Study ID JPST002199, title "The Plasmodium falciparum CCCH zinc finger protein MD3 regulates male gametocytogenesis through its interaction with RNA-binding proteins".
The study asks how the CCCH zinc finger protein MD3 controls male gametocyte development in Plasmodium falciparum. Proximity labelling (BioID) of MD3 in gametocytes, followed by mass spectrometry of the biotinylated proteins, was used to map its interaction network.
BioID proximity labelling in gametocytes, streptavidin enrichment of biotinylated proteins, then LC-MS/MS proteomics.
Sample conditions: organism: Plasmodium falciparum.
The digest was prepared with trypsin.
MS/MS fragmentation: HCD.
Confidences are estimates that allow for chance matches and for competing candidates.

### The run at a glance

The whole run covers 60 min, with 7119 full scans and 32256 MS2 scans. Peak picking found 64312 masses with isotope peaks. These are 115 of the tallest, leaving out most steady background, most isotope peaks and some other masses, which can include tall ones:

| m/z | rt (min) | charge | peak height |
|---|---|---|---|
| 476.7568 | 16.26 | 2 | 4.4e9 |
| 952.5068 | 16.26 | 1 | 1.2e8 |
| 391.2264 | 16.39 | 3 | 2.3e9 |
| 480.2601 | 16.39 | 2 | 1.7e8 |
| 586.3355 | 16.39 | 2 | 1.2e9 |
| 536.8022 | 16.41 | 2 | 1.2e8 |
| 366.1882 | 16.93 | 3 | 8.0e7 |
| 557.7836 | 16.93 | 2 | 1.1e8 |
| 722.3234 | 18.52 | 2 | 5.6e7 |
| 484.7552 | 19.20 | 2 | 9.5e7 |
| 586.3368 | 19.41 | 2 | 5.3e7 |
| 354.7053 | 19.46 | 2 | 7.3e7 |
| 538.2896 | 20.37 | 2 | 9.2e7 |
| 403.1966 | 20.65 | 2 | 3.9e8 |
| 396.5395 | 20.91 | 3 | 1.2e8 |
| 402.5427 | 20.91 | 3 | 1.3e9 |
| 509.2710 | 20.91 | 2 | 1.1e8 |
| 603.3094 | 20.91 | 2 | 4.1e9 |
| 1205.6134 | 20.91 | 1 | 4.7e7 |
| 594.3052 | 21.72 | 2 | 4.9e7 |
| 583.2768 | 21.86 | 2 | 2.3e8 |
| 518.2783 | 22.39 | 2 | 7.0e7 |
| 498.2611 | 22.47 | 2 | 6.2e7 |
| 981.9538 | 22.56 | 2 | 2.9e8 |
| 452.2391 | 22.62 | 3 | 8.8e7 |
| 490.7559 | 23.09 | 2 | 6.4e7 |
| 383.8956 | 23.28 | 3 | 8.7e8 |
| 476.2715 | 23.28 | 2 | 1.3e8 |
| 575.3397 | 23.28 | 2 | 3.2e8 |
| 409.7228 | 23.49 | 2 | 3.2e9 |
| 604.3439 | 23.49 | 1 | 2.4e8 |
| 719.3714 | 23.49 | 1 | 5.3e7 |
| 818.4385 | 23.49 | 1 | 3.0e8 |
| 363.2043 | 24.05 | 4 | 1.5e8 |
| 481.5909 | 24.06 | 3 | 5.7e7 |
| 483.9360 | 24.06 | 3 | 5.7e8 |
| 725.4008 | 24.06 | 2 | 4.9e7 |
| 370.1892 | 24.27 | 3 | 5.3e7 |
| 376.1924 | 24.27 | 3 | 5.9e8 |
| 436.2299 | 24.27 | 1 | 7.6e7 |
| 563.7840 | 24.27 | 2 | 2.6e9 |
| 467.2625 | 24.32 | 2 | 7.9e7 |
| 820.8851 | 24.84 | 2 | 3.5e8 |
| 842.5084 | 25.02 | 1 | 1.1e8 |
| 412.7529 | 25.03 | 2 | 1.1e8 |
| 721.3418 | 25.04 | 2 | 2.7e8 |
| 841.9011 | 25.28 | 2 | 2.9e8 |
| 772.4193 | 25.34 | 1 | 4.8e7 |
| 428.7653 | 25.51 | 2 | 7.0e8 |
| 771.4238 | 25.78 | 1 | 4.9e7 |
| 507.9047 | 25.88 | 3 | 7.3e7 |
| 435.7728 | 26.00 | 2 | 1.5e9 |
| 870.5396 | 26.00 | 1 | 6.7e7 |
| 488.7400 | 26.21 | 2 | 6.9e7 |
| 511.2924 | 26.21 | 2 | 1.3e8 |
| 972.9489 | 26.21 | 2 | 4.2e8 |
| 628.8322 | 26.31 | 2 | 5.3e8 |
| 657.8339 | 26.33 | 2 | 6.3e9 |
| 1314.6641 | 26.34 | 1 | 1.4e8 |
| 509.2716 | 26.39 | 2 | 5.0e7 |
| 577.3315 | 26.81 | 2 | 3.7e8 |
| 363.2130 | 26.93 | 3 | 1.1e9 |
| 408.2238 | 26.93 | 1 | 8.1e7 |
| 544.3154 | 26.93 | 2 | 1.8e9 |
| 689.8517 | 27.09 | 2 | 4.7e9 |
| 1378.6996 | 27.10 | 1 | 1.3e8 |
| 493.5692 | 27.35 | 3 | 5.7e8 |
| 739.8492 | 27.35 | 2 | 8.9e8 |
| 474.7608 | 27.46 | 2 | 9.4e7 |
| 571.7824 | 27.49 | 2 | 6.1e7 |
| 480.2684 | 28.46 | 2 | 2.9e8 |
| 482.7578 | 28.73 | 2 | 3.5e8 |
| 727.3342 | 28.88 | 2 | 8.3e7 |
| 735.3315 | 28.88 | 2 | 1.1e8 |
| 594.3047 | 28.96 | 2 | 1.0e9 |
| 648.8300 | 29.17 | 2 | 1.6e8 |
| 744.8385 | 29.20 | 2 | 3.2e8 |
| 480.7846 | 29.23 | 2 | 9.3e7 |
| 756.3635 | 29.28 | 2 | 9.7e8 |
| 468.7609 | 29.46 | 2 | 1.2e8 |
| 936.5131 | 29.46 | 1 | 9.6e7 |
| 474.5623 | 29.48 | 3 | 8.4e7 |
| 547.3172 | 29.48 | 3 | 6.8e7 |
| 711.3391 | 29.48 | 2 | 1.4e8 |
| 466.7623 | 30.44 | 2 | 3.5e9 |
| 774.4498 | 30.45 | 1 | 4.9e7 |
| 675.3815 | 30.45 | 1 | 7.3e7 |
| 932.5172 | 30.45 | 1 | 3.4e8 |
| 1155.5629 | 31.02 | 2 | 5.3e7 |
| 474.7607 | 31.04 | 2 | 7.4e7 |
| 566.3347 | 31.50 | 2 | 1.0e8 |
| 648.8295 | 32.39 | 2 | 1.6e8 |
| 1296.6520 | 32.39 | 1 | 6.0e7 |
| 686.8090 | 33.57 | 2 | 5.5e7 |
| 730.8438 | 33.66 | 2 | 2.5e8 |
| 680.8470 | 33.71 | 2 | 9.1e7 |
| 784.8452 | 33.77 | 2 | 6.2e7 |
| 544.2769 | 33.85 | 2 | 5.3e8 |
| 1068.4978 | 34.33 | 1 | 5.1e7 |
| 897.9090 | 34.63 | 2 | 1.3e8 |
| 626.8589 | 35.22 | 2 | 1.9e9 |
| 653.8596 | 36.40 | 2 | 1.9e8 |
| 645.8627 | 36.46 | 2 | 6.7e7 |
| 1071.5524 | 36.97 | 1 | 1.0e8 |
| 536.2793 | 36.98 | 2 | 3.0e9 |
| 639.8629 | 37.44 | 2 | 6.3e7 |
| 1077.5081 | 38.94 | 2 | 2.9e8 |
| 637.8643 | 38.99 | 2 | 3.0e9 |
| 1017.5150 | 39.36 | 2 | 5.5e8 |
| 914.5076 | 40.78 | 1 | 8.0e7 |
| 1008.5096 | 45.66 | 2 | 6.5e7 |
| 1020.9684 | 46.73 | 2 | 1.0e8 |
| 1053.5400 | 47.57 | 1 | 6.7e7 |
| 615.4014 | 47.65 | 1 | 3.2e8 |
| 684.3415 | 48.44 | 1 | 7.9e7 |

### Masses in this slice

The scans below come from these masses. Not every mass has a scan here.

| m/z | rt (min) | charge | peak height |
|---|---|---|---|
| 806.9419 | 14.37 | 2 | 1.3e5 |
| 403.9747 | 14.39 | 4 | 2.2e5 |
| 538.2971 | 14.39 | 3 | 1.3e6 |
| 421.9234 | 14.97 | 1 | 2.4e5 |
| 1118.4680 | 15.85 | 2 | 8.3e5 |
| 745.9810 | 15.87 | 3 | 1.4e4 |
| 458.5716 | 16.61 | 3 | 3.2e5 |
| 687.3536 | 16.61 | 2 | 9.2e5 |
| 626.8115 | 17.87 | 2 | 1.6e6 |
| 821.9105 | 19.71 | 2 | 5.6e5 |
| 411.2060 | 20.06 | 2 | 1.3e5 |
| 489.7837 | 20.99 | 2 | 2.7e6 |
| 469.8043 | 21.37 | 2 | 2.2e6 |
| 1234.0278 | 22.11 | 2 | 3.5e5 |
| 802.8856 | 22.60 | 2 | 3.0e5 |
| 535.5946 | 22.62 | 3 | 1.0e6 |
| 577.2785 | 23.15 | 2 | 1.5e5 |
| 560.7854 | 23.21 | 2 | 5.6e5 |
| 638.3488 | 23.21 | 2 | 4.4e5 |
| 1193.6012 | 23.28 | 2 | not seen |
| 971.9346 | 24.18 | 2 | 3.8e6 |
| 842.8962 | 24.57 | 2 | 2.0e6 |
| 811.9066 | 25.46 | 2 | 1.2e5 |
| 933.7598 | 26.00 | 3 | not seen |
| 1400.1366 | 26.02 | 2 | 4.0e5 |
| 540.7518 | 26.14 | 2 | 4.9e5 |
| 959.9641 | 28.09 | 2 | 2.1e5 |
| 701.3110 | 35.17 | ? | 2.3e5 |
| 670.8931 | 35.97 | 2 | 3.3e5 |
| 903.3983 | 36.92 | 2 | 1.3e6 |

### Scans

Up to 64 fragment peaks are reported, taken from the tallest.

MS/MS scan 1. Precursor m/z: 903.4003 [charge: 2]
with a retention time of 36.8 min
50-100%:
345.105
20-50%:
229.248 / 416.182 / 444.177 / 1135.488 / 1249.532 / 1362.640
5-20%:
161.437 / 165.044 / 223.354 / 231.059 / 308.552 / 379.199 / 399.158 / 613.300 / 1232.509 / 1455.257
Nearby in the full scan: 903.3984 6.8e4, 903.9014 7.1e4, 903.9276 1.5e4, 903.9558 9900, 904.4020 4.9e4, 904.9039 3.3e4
Fragment annotation:
m/z 231.059: b2
m/z 345.105: b3
m/z 379.199: y3
m/z 444.177: b4
m/z 613.300: y5
m/z 1135.488: y9
m/z 1232.509: y10-NH3
m/z 1249.532: y10
m/z 1362.640: y11
Possible sequences: {"DDNVLNTYEESFTMK": "confident, 99%"}

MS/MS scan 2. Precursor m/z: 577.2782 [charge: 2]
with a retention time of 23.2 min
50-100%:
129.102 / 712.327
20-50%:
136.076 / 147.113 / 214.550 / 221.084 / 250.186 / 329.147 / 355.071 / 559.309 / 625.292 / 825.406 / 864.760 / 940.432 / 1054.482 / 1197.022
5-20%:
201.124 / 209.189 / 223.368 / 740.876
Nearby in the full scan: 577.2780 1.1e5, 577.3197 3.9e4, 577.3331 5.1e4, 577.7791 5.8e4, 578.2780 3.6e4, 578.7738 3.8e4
Fragment annotation:
m/z 201.124: IS internal
m/z 329.147: b3
m/z 625.292: y5
m/z 712.327: y6
m/z 825.406: y7
m/z 940.432: y8
m/z 1054.482: y9
Possible sequences: {"VNDISFESSR": "confident, 99%"}

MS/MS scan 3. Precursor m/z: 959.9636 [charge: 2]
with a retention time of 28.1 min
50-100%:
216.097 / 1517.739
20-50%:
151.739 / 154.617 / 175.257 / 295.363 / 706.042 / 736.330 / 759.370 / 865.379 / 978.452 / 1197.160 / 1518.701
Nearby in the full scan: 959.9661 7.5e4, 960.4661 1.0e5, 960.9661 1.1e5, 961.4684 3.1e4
Fragment annotation:
m/z 216.097: b2
m/z 736.330: y6
m/z 759.370: y13++
m/z 865.379: y7
m/z 978.452: y8
m/z 1517.739: y13
Possible sequences: {"TNVSPTNNIIEC(+57.02)NSDLK": "probable, 90%"}

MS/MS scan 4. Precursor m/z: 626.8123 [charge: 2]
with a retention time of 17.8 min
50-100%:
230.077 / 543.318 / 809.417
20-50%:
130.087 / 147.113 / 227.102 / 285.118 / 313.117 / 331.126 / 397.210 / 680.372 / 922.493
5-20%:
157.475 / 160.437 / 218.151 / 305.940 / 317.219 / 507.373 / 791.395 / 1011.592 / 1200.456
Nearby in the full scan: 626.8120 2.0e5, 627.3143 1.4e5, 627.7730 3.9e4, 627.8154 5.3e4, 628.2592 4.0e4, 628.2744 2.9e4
Fragment annotation:
m/z 130.087: y1-NH3
m/z 147.113: y1
m/z 218.151: y2
m/z 227.102: PE internal
m/z 230.077: b2
m/z 313.117: b3-H2O
m/z 317.219: y3
m/z 331.126: b3
m/z 397.210: PEVA internal
m/z 543.318: y5
m/z 680.372: y6
m/z 791.395: y7-H2O
m/z 809.417: y7
m/z 922.493: y8
Possible sequences: {"DNTIEHPEVAK": "confident, 99%"}

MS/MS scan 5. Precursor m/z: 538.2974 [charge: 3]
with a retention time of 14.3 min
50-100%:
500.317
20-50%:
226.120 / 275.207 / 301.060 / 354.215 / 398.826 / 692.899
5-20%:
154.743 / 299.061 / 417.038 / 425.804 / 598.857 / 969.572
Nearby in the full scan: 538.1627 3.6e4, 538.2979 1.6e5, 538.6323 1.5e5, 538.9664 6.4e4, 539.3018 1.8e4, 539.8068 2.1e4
Fragment annotation:
m/z 226.120: PQ internal
m/z 275.207: y2
m/z 354.215: PQK internal
m/z 500.317: y4
m/z 598.857: y10++
m/z 692.899: y12++
m/z 969.572: y8
Possible sequences: {"GGNSTNINKNIPQKK": "probable, 90%"}

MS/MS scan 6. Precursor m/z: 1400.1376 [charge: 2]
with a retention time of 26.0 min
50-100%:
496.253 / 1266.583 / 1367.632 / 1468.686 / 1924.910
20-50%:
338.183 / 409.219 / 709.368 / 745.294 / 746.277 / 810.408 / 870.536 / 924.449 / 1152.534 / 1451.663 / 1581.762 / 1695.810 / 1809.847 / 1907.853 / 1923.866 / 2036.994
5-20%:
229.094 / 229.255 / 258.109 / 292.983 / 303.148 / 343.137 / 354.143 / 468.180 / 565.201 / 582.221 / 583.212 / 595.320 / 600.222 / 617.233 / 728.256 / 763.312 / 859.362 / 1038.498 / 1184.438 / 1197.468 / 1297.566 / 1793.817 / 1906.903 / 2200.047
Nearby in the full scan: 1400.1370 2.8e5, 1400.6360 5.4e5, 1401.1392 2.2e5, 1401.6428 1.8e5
Fragment annotation:
m/z 229.094: NN internal
m/z 258.109: b2
m/z 338.183: y2
m/z 343.137: NNN internal
m/z 354.143: b3-H2O
m/z 409.219: y3
m/z 468.180: b4-H2O
m/z 496.253: y4
m/z 582.221: b5-H2O
m/z 583.212: b5-NH3
m/z 595.320: y5
m/z 709.368: y6
m/z 745.294: b6-H2O
m/z 746.277: b6-NH3
m/z 763.312: b6
m/z 810.408: y7
m/z 859.362: b7-NH3
m/z 924.449: y8
m/z 1038.498: y9
m/z 1152.534: y10
m/z 1266.583: y11
m/z 1367.632: y12
m/z 1451.663: y13-NH3
m/z 1468.686: y13
m/z 1581.762: y14
m/z 1695.810: y15
m/z 1809.847: y16
m/z 1923.866: y17
m/z 2036.994: y18
m/z 2200.047: y19
Possible sequences: {"EQNNNYLNNNITTNNNNTNVSAYR": "confident, 99%"}

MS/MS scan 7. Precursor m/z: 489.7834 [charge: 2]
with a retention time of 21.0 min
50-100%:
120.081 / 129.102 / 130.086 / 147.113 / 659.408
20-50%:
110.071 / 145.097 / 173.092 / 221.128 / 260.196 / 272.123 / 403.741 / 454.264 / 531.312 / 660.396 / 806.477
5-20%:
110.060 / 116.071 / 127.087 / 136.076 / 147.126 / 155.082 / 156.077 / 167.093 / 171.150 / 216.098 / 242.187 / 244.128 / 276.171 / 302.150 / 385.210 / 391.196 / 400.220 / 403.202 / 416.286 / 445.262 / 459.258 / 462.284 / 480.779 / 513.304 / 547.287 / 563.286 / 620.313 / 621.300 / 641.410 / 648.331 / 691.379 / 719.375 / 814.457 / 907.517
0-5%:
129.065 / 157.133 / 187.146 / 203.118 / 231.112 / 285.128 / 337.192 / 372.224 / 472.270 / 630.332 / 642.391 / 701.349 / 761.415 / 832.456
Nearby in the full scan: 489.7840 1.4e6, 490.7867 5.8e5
Fragment annotation:
m/z 120.081: imm. F
m/z 129.102: y1-H2O
m/z 130.086: y1-NH3
m/z 145.097: a2
m/z 147.113: y1
m/z 155.082: b2-H2O
m/z 173.092: b2
m/z 242.187: y2-H2O
m/z 244.128: KD internal
m/z 260.196: y2
m/z 272.123: DGV internal
m/z 276.171: FK internal
m/z 302.150: b3-H2O
m/z 385.210: DGVL internal
m/z 391.196: FKD internal
m/z 400.220: KDGV internal
m/z 403.741: y7++
m/z 416.286: y4
m/z 445.262: y8-H2O++
m/z 454.264: y8++
m/z 480.779: precursor-H2O++
m/z 513.304: y5-H2O
m/z 531.312: y5
m/z 563.286: b5
m/z 659.408: y6
m/z 691.379: a7
m/z 719.375: b7
m/z 806.477: y7
m/z 832.456: b8
m/z 907.517: y8
Possible sequences: {"ATFKDGVLK": "confident, 99%"}

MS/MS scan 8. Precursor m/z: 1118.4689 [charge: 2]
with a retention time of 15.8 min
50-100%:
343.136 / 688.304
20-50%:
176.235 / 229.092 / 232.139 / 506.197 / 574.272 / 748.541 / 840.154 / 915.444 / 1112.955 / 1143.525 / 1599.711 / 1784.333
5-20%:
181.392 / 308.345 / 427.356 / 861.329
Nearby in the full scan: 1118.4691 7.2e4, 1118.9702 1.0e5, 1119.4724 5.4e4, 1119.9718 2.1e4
Fragment annotation:
m/z 229.092: b2
m/z 232.139: y2
m/z 343.136: b3
m/z 506.197: b4
m/z 574.272: y5
m/z 688.304: y6
m/z 915.444: y8
m/z 1143.525: y10
m/z 1599.711: y14
Possible sequences: {"NNNYMNNNNNNNINNNNGR": "confident, 99%"}

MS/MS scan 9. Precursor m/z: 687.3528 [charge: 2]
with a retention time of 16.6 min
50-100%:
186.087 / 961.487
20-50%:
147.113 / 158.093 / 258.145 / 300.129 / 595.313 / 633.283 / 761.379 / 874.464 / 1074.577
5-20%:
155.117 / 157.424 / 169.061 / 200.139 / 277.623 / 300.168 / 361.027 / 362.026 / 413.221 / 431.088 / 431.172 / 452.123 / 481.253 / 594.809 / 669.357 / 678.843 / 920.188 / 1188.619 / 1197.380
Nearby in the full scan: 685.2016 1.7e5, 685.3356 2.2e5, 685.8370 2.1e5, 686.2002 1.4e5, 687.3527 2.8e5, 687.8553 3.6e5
Fragment annotation:
m/z 147.113: y1
m/z 158.093: a2
m/z 169.061: b2-NH3
m/z 186.087: b2
m/z 258.145: y2-H2O
m/z 300.129: b3
m/z 413.221: b4
m/z 481.253: y8++
m/z 594.809: y10++
m/z 595.313: b6-H2O
m/z 633.283: y5
m/z 678.843: precursor-NH3++
m/z 761.379: y6
m/z 874.464: y7
m/z 961.487: y8
m/z 1074.577: y9
m/z 1188.619: y10
Possible sequences: {"NANLSLKNNEEK": "confident, 99%"}

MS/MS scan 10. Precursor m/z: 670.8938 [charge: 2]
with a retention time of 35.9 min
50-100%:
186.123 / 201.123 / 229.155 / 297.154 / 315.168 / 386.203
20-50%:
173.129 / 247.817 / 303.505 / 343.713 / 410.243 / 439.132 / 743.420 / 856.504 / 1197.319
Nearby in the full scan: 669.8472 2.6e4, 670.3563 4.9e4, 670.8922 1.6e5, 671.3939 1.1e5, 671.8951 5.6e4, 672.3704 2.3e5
Fragment annotation:
m/z 173.129: IS-CO internal
m/z 186.123: GK internal
m/z 201.123: IS internal
m/z 229.155: y2
m/z 297.154: b4-H2O
m/z 315.168: b4
m/z 386.203: b5
m/z 743.420: y7
m/z 856.504: y8
Possible sequences: {"LGGSAVISLEGKPL": "probable, 90%"}

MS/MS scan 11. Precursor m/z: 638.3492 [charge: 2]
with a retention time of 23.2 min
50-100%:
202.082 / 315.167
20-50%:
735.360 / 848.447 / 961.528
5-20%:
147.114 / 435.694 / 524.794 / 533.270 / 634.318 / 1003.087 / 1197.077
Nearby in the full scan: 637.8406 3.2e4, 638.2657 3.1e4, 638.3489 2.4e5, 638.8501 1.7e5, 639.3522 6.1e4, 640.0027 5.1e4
Fragment annotation:
m/z 147.114: y1
m/z 202.082: b2
m/z 315.167: b3
m/z 533.270: y5
m/z 634.318: y6
m/z 735.360: y7
m/z 848.447: y8
m/z 961.528: y9
Possible sequences: {"SNIIITTSNNAK": "confident, 99%"}

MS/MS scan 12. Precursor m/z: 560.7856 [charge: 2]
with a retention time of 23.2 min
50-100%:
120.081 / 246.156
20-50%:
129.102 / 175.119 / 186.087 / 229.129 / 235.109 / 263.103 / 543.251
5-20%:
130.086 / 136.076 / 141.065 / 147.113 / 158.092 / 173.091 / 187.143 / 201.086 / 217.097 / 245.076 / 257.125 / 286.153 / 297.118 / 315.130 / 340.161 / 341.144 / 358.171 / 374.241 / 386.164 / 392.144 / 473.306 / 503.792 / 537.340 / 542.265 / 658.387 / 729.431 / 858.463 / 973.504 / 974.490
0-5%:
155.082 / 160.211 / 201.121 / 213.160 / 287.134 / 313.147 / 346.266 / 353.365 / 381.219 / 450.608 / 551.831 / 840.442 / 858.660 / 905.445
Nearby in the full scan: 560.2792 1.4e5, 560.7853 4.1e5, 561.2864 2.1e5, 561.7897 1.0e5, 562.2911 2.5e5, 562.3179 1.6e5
Fragment annotation:
m/z 120.081: imm. F
m/z 129.102: y1-H2O
m/z 130.086: y1-NH3
m/z 147.113: y1
m/z 235.109: a2
m/z 257.125: AGQ internal
m/z 263.103: b2
m/z 374.241: y3
m/z 386.164: EAGQ internal
m/z 392.144: b3
m/z 473.306: y4
m/z 658.387: y6
m/z 729.431: y7
m/z 840.442: y8-H2O
m/z 858.463: y8
m/z 973.504: y9
Possible sequences: {"FDEAGQVNLK": "confident, 99%"}

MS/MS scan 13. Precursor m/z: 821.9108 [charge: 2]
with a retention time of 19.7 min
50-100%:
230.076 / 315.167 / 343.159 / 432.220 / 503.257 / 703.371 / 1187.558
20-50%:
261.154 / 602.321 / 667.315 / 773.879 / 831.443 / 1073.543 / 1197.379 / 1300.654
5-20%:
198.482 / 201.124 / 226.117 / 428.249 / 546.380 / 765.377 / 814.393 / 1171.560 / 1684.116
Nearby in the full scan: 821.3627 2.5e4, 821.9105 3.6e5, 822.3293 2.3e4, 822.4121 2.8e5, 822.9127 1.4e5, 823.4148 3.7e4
Fragment annotation:
m/z 201.124: TV internal
m/z 230.076: b3
m/z 261.154: y2
m/z 315.167: a4
m/z 343.159: b4
m/z 432.220: y4
m/z 503.257: y5
m/z 602.321: y6
m/z 703.371: y7
m/z 814.393: y8-NH3
m/z 1073.543: y10
m/z 1187.558: y11
m/z 1300.654: y12
Possible sequences: {"GGDIINNQQTVAGNNK": "confident, 99%"}

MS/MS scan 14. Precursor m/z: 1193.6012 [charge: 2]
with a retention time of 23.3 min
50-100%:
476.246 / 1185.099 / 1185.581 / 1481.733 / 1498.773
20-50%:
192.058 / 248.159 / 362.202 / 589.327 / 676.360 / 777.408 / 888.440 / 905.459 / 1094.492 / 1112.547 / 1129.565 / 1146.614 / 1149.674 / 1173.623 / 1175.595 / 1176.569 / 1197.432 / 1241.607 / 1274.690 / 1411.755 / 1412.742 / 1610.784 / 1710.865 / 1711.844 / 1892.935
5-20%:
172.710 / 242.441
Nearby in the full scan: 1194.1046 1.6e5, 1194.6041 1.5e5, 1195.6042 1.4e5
Fragment annotation:
m/z 248.159: y2
m/z 362.202: y3
m/z 476.246: y4
m/z 589.327: y5
m/z 676.360: y6
m/z 777.408: y7
m/z 888.440: b10
m/z 905.459: y8
m/z 1112.547: b12
m/z 1129.565: y10-NH3
m/z 1146.614: y10
m/z 1185.099: precursor-NH3++
m/z 1274.690: y11
m/z 1411.755: y12
m/z 1481.733: b15
m/z 1498.773: y13
m/z 1710.865: b17
m/z 1892.935: b19-H2O
Possible sequences: {"IGASSASNSLSHQQLQTSINNTK": "confident, 99%"}

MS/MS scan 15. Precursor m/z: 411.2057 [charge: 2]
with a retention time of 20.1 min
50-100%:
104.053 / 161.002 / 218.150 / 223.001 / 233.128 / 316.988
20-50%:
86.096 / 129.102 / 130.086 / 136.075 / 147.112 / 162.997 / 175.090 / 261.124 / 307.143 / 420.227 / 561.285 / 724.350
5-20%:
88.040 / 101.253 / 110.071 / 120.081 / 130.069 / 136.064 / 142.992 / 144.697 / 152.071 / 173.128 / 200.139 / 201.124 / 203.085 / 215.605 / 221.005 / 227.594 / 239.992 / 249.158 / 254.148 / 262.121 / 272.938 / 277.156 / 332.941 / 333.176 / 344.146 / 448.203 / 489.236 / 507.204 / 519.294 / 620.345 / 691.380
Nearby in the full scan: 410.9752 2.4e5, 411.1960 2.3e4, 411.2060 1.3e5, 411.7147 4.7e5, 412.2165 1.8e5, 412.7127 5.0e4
Fragment annotation:
m/z 86.096: imm. L/I
m/z 88.040: imm. D
m/z 129.102: y1-H2O
m/z 130.086: y1-NH3
m/z 136.075: imm. Y
m/z 147.112: y1
m/z 200.139: y2-H2O
m/z 201.124: y2-NH3
m/z 218.150: y2
m/z 233.128: a2
m/z 261.124: b2
m/z 333.176: y3
m/z 344.146: IDD internal
m/z 448.203: y4
m/z 489.236: b4
m/z 561.285: y5
m/z 724.350: y6
Possible sequences: {"PYIDDAK": "confident, 99%"}

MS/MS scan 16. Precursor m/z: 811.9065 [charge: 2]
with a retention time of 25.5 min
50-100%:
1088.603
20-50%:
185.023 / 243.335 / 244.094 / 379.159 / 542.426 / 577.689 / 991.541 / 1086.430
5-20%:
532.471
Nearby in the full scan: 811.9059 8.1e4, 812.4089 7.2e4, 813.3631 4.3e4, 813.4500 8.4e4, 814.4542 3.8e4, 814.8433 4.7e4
Fragment annotation:
m/z 244.094: b3
m/z 991.541: y8
m/z 1088.603: y9
Possible sequences: {"DAGYQPPLDEKYVK": "possible, 60%"}

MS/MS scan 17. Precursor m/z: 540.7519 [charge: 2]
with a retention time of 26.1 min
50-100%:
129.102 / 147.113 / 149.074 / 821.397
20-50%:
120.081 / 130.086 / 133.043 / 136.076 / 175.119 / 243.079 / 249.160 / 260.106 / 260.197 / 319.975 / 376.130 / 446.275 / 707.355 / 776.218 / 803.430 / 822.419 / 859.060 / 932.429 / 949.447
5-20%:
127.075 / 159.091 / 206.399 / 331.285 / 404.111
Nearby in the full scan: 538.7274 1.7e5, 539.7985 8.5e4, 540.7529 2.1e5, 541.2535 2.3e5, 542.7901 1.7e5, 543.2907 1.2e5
Fragment annotation:
m/z 129.102: y1-H2O
m/z 130.086: y1-NH3
m/z 133.043: imm. C(cam)
m/z 147.113: y1
m/z 159.091: imm. W
m/z 243.079: b2-NH3
m/z 260.106: b2
m/z 260.197: y2
m/z 376.130: NTC(+57.02) internal
m/z 446.275: y3
m/z 707.355: y5
m/z 821.397: y6
m/z 932.429: y7-NH3
Possible sequences: {"MQNTC(+57.02)WLK": "confident, 99%"}

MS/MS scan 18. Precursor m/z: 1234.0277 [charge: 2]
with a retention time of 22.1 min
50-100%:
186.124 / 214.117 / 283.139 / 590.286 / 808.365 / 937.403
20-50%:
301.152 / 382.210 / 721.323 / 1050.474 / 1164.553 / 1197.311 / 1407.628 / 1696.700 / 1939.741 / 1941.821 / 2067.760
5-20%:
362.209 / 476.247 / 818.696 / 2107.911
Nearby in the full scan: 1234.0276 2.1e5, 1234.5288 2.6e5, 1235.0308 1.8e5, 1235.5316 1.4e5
Fragment annotation:
m/z 186.124: a2
m/z 214.117: b2
m/z 283.139: b3-H2O
m/z 301.152: b3
m/z 362.209: y3
m/z 382.210: b4-H2O
m/z 476.247: y4
m/z 590.286: y5
m/z 721.323: y6
m/z 808.365: y7
m/z 937.403: y8
m/z 1050.474: y9
m/z 1164.553: y10
m/z 1407.628: y12
m/z 1696.700: y14
m/z 1939.741: y17
Possible sequences: {"NVSVQGGEEC(+57.02)NENIESMNNNTK": "confident, 99%"}

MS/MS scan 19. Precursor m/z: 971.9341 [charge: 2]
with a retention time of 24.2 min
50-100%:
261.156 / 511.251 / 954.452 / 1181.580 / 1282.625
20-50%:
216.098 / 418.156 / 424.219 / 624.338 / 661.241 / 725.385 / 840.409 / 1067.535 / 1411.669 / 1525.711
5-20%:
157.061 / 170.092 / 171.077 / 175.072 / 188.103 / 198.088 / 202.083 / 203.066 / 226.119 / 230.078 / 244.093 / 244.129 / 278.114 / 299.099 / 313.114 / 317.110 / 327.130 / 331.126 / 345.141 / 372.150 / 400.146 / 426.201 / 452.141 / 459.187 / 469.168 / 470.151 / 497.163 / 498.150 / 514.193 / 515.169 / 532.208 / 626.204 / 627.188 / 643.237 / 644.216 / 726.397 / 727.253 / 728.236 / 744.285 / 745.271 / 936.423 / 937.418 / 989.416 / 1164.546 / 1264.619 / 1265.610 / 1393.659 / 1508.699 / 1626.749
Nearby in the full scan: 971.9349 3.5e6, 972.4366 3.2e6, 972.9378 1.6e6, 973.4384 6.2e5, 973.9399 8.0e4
Fragment annotation:
m/z 175.072: a2
m/z 188.103: NT-CO internal
m/z 198.088: NT-H2O internal
m/z 202.083: DN-CO internal
m/z 203.066: b2
m/z 216.098: NT internal
m/z 230.078: DN internal
m/z 244.093: NE internal
m/z 244.129: y2-NH3
m/z 261.156: y2
m/z 278.114: YN internal
m/z 299.099: b3-H2O
m/z 313.114: DNT-H2O internal
m/z 317.110: b3
m/z 327.130: TNE-H2O internal
m/z 331.126: DNT internal
m/z 345.141: TNE internal
m/z 400.146: b4-H2O
m/z 418.156: b4
m/z 424.219: y3
m/z 511.251: y4
m/z 514.193: b5-H2O
m/z 515.169: b5-NH3
m/z 624.338: y5
m/z 643.237: b6-H2O
m/z 644.216: b6-NH3
m/z 661.241: b6
m/z 725.385: y6
m/z 744.285: b7-H2O
m/z 840.409: y7
m/z 937.418: y8-NH3
m/z 954.452: y8
m/z 989.416: b9
m/z 1067.535: y9
m/z 1164.546: y10-NH3
m/z 1181.580: y10
m/z 1264.619: y11-H2O
m/z 1265.610: y11-NH3
m/z 1282.625: y11
m/z 1393.659: y12-H2O
m/z 1411.669: y12
m/z 1525.711: y13
m/z 1626.749: y14
Possible sequences: {"SDNTNETNLNDTLSYNK": "confident, 99%"}

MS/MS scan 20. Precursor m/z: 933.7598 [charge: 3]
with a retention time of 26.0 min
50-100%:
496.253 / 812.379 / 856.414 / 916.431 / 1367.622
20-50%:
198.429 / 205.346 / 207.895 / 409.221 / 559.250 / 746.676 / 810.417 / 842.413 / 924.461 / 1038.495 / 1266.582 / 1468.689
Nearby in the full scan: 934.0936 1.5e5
The same neutral mass as scan 6, at another charge and at about the same time. Recurring here: scan 6's y3, y4, y7, y8, y9, y11, y12 and y13.
Fragment annotation:
m/z 409.221: y3
m/z 496.253: y4
m/z 810.417: y7
m/z 924.461: y8
m/z 1038.495: y9
m/z 1266.582: y11
m/z 1367.622: y12
m/z 1468.689: y13
Possible sequences: {"EQNNNYLNNNITTNNNNTNVSAYR": "probable, 90%"}

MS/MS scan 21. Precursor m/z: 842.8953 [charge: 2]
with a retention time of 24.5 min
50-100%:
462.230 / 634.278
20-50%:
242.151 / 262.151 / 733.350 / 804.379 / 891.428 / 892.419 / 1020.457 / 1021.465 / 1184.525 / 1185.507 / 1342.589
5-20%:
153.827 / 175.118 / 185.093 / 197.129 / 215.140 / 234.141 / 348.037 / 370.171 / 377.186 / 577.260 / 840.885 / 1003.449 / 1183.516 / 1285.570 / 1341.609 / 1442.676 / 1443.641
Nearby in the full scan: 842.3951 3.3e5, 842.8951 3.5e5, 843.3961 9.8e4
Fragment annotation:
m/z 175.118: y1
m/z 197.129: b2-H2O
m/z 215.140: b2
m/z 262.151: y2
m/z 891.428: b7
m/z 1003.449: b8-NH3
m/z 1020.457: b8
m/z 1021.465: b8 isotope
Possible sequences: {"TLYNRQDESSDISR isolated at M+1": "unlikely, 30%", "TLYN(+0.98)RQDESSDISR": "unlikely, 25%", "TLYNRQ(+0.98)DESSDISR": "unlikely, 10%", "EKEMARFEC(+57.02)ELSR": "unlikely, 5%"}

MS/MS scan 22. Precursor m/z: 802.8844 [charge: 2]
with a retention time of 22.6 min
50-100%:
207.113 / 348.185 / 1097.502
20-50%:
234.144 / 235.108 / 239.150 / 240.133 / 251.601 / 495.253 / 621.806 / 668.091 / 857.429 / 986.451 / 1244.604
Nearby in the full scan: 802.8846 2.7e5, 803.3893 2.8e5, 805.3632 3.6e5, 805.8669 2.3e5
Fragment annotation:
m/z 207.113: a2
m/z 234.144: y2
m/z 235.108: b2
m/z 348.185: y3
m/z 495.253: y4
m/z 621.806: y11++
m/z 986.451: y9
Possible sequences: {"AYQKQEGASFFNSK": "probable, 90%"}

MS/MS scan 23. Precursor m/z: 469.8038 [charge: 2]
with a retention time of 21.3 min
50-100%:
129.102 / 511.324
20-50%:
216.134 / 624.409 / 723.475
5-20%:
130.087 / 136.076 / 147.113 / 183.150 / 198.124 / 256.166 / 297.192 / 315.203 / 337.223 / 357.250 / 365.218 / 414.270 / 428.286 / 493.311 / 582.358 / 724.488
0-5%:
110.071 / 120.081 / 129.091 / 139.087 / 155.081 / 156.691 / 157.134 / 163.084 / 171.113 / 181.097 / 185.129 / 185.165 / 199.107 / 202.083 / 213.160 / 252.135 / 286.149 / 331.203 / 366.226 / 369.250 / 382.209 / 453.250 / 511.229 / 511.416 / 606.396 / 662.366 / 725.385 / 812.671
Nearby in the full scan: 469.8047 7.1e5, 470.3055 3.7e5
Fragment annotation:
m/z 129.102: y1-H2O
m/z 130.087: y1-NH3
m/z 147.113: y1
m/z 155.081: PG internal
m/z 185.165: VI-CO internal
m/z 198.124: b2-H2O
m/z 199.107: b2-NH3
m/z 213.160: VI internal
m/z 216.134: b2
m/z 252.135: PGP internal
m/z 256.166: y5++
m/z 297.192: b3-H2O
m/z 315.203: b3
m/z 331.203: b7-H2O++
m/z 357.250: y3
m/z 365.218: IPGP internal
m/z 414.270: y4
m/z 428.286: b4
m/z 511.324: y5
m/z 582.358: b6
m/z 624.409: y6
m/z 723.475: y7
Possible sequences: {"SKVIPGPIK": "confident, 99%"}

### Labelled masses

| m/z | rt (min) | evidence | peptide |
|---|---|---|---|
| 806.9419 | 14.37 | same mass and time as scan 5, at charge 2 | GGNSTNINKNIPQKK |
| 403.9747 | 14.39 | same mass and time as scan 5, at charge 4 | GGNSTNINKNIPQKK |
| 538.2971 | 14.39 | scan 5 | GGNSTNINKNIPQKK |
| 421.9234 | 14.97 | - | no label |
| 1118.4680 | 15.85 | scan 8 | NNNYMNNNNNNNINNNNGR |
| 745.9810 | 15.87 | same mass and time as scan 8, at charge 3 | NNNYMNNNNNNNINNNNGR |
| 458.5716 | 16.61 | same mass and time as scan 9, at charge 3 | NANLSLKNNEEK |
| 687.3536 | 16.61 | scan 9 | NANLSLKNNEEK |
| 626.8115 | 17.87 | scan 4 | DNTIEHPEVAK |
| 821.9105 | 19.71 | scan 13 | GGDIINNQQTVAGNNK |
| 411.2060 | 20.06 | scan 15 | PYIDDAK |
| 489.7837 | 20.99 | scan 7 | ATFKDGVLK |
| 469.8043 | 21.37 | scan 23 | SKVIPGPIK |
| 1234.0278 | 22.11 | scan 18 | NVSVQGGEEC(+57.02)NENIESMNNNTK |
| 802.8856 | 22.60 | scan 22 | AYQKQEGASFFNSK |
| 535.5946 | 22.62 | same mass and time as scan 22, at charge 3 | AYQKQEGASFFNSK |
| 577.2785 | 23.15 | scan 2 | VNDISFESSR |
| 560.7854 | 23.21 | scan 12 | FDEAGQVNLK |
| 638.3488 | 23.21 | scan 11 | SNIIITTSNNAK |
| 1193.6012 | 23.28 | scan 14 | IGASSASNSLSHQQLQTSINNTK |
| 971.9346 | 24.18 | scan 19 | SDNTNETNLNDTLSYNK |
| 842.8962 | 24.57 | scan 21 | TLYNRQDESSDISR isolated at M+1 (only a guess) |
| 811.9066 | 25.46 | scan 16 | DAGYQPPLDEKYVK (uncertain) |
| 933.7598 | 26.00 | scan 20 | EQNNNYLNNNITTNNNNTNVSAYR |
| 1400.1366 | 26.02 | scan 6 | EQNNNYLNNNITTNNNNTNVSAYR |
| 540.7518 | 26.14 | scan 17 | MQNTC(+57.02)WLK |
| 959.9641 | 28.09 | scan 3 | TNVSPTNNIIEC(+57.02)NSDLK |
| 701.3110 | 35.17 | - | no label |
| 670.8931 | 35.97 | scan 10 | LGGSAVISLEGKPL |
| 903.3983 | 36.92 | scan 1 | DDNVLNTYEESFTMK |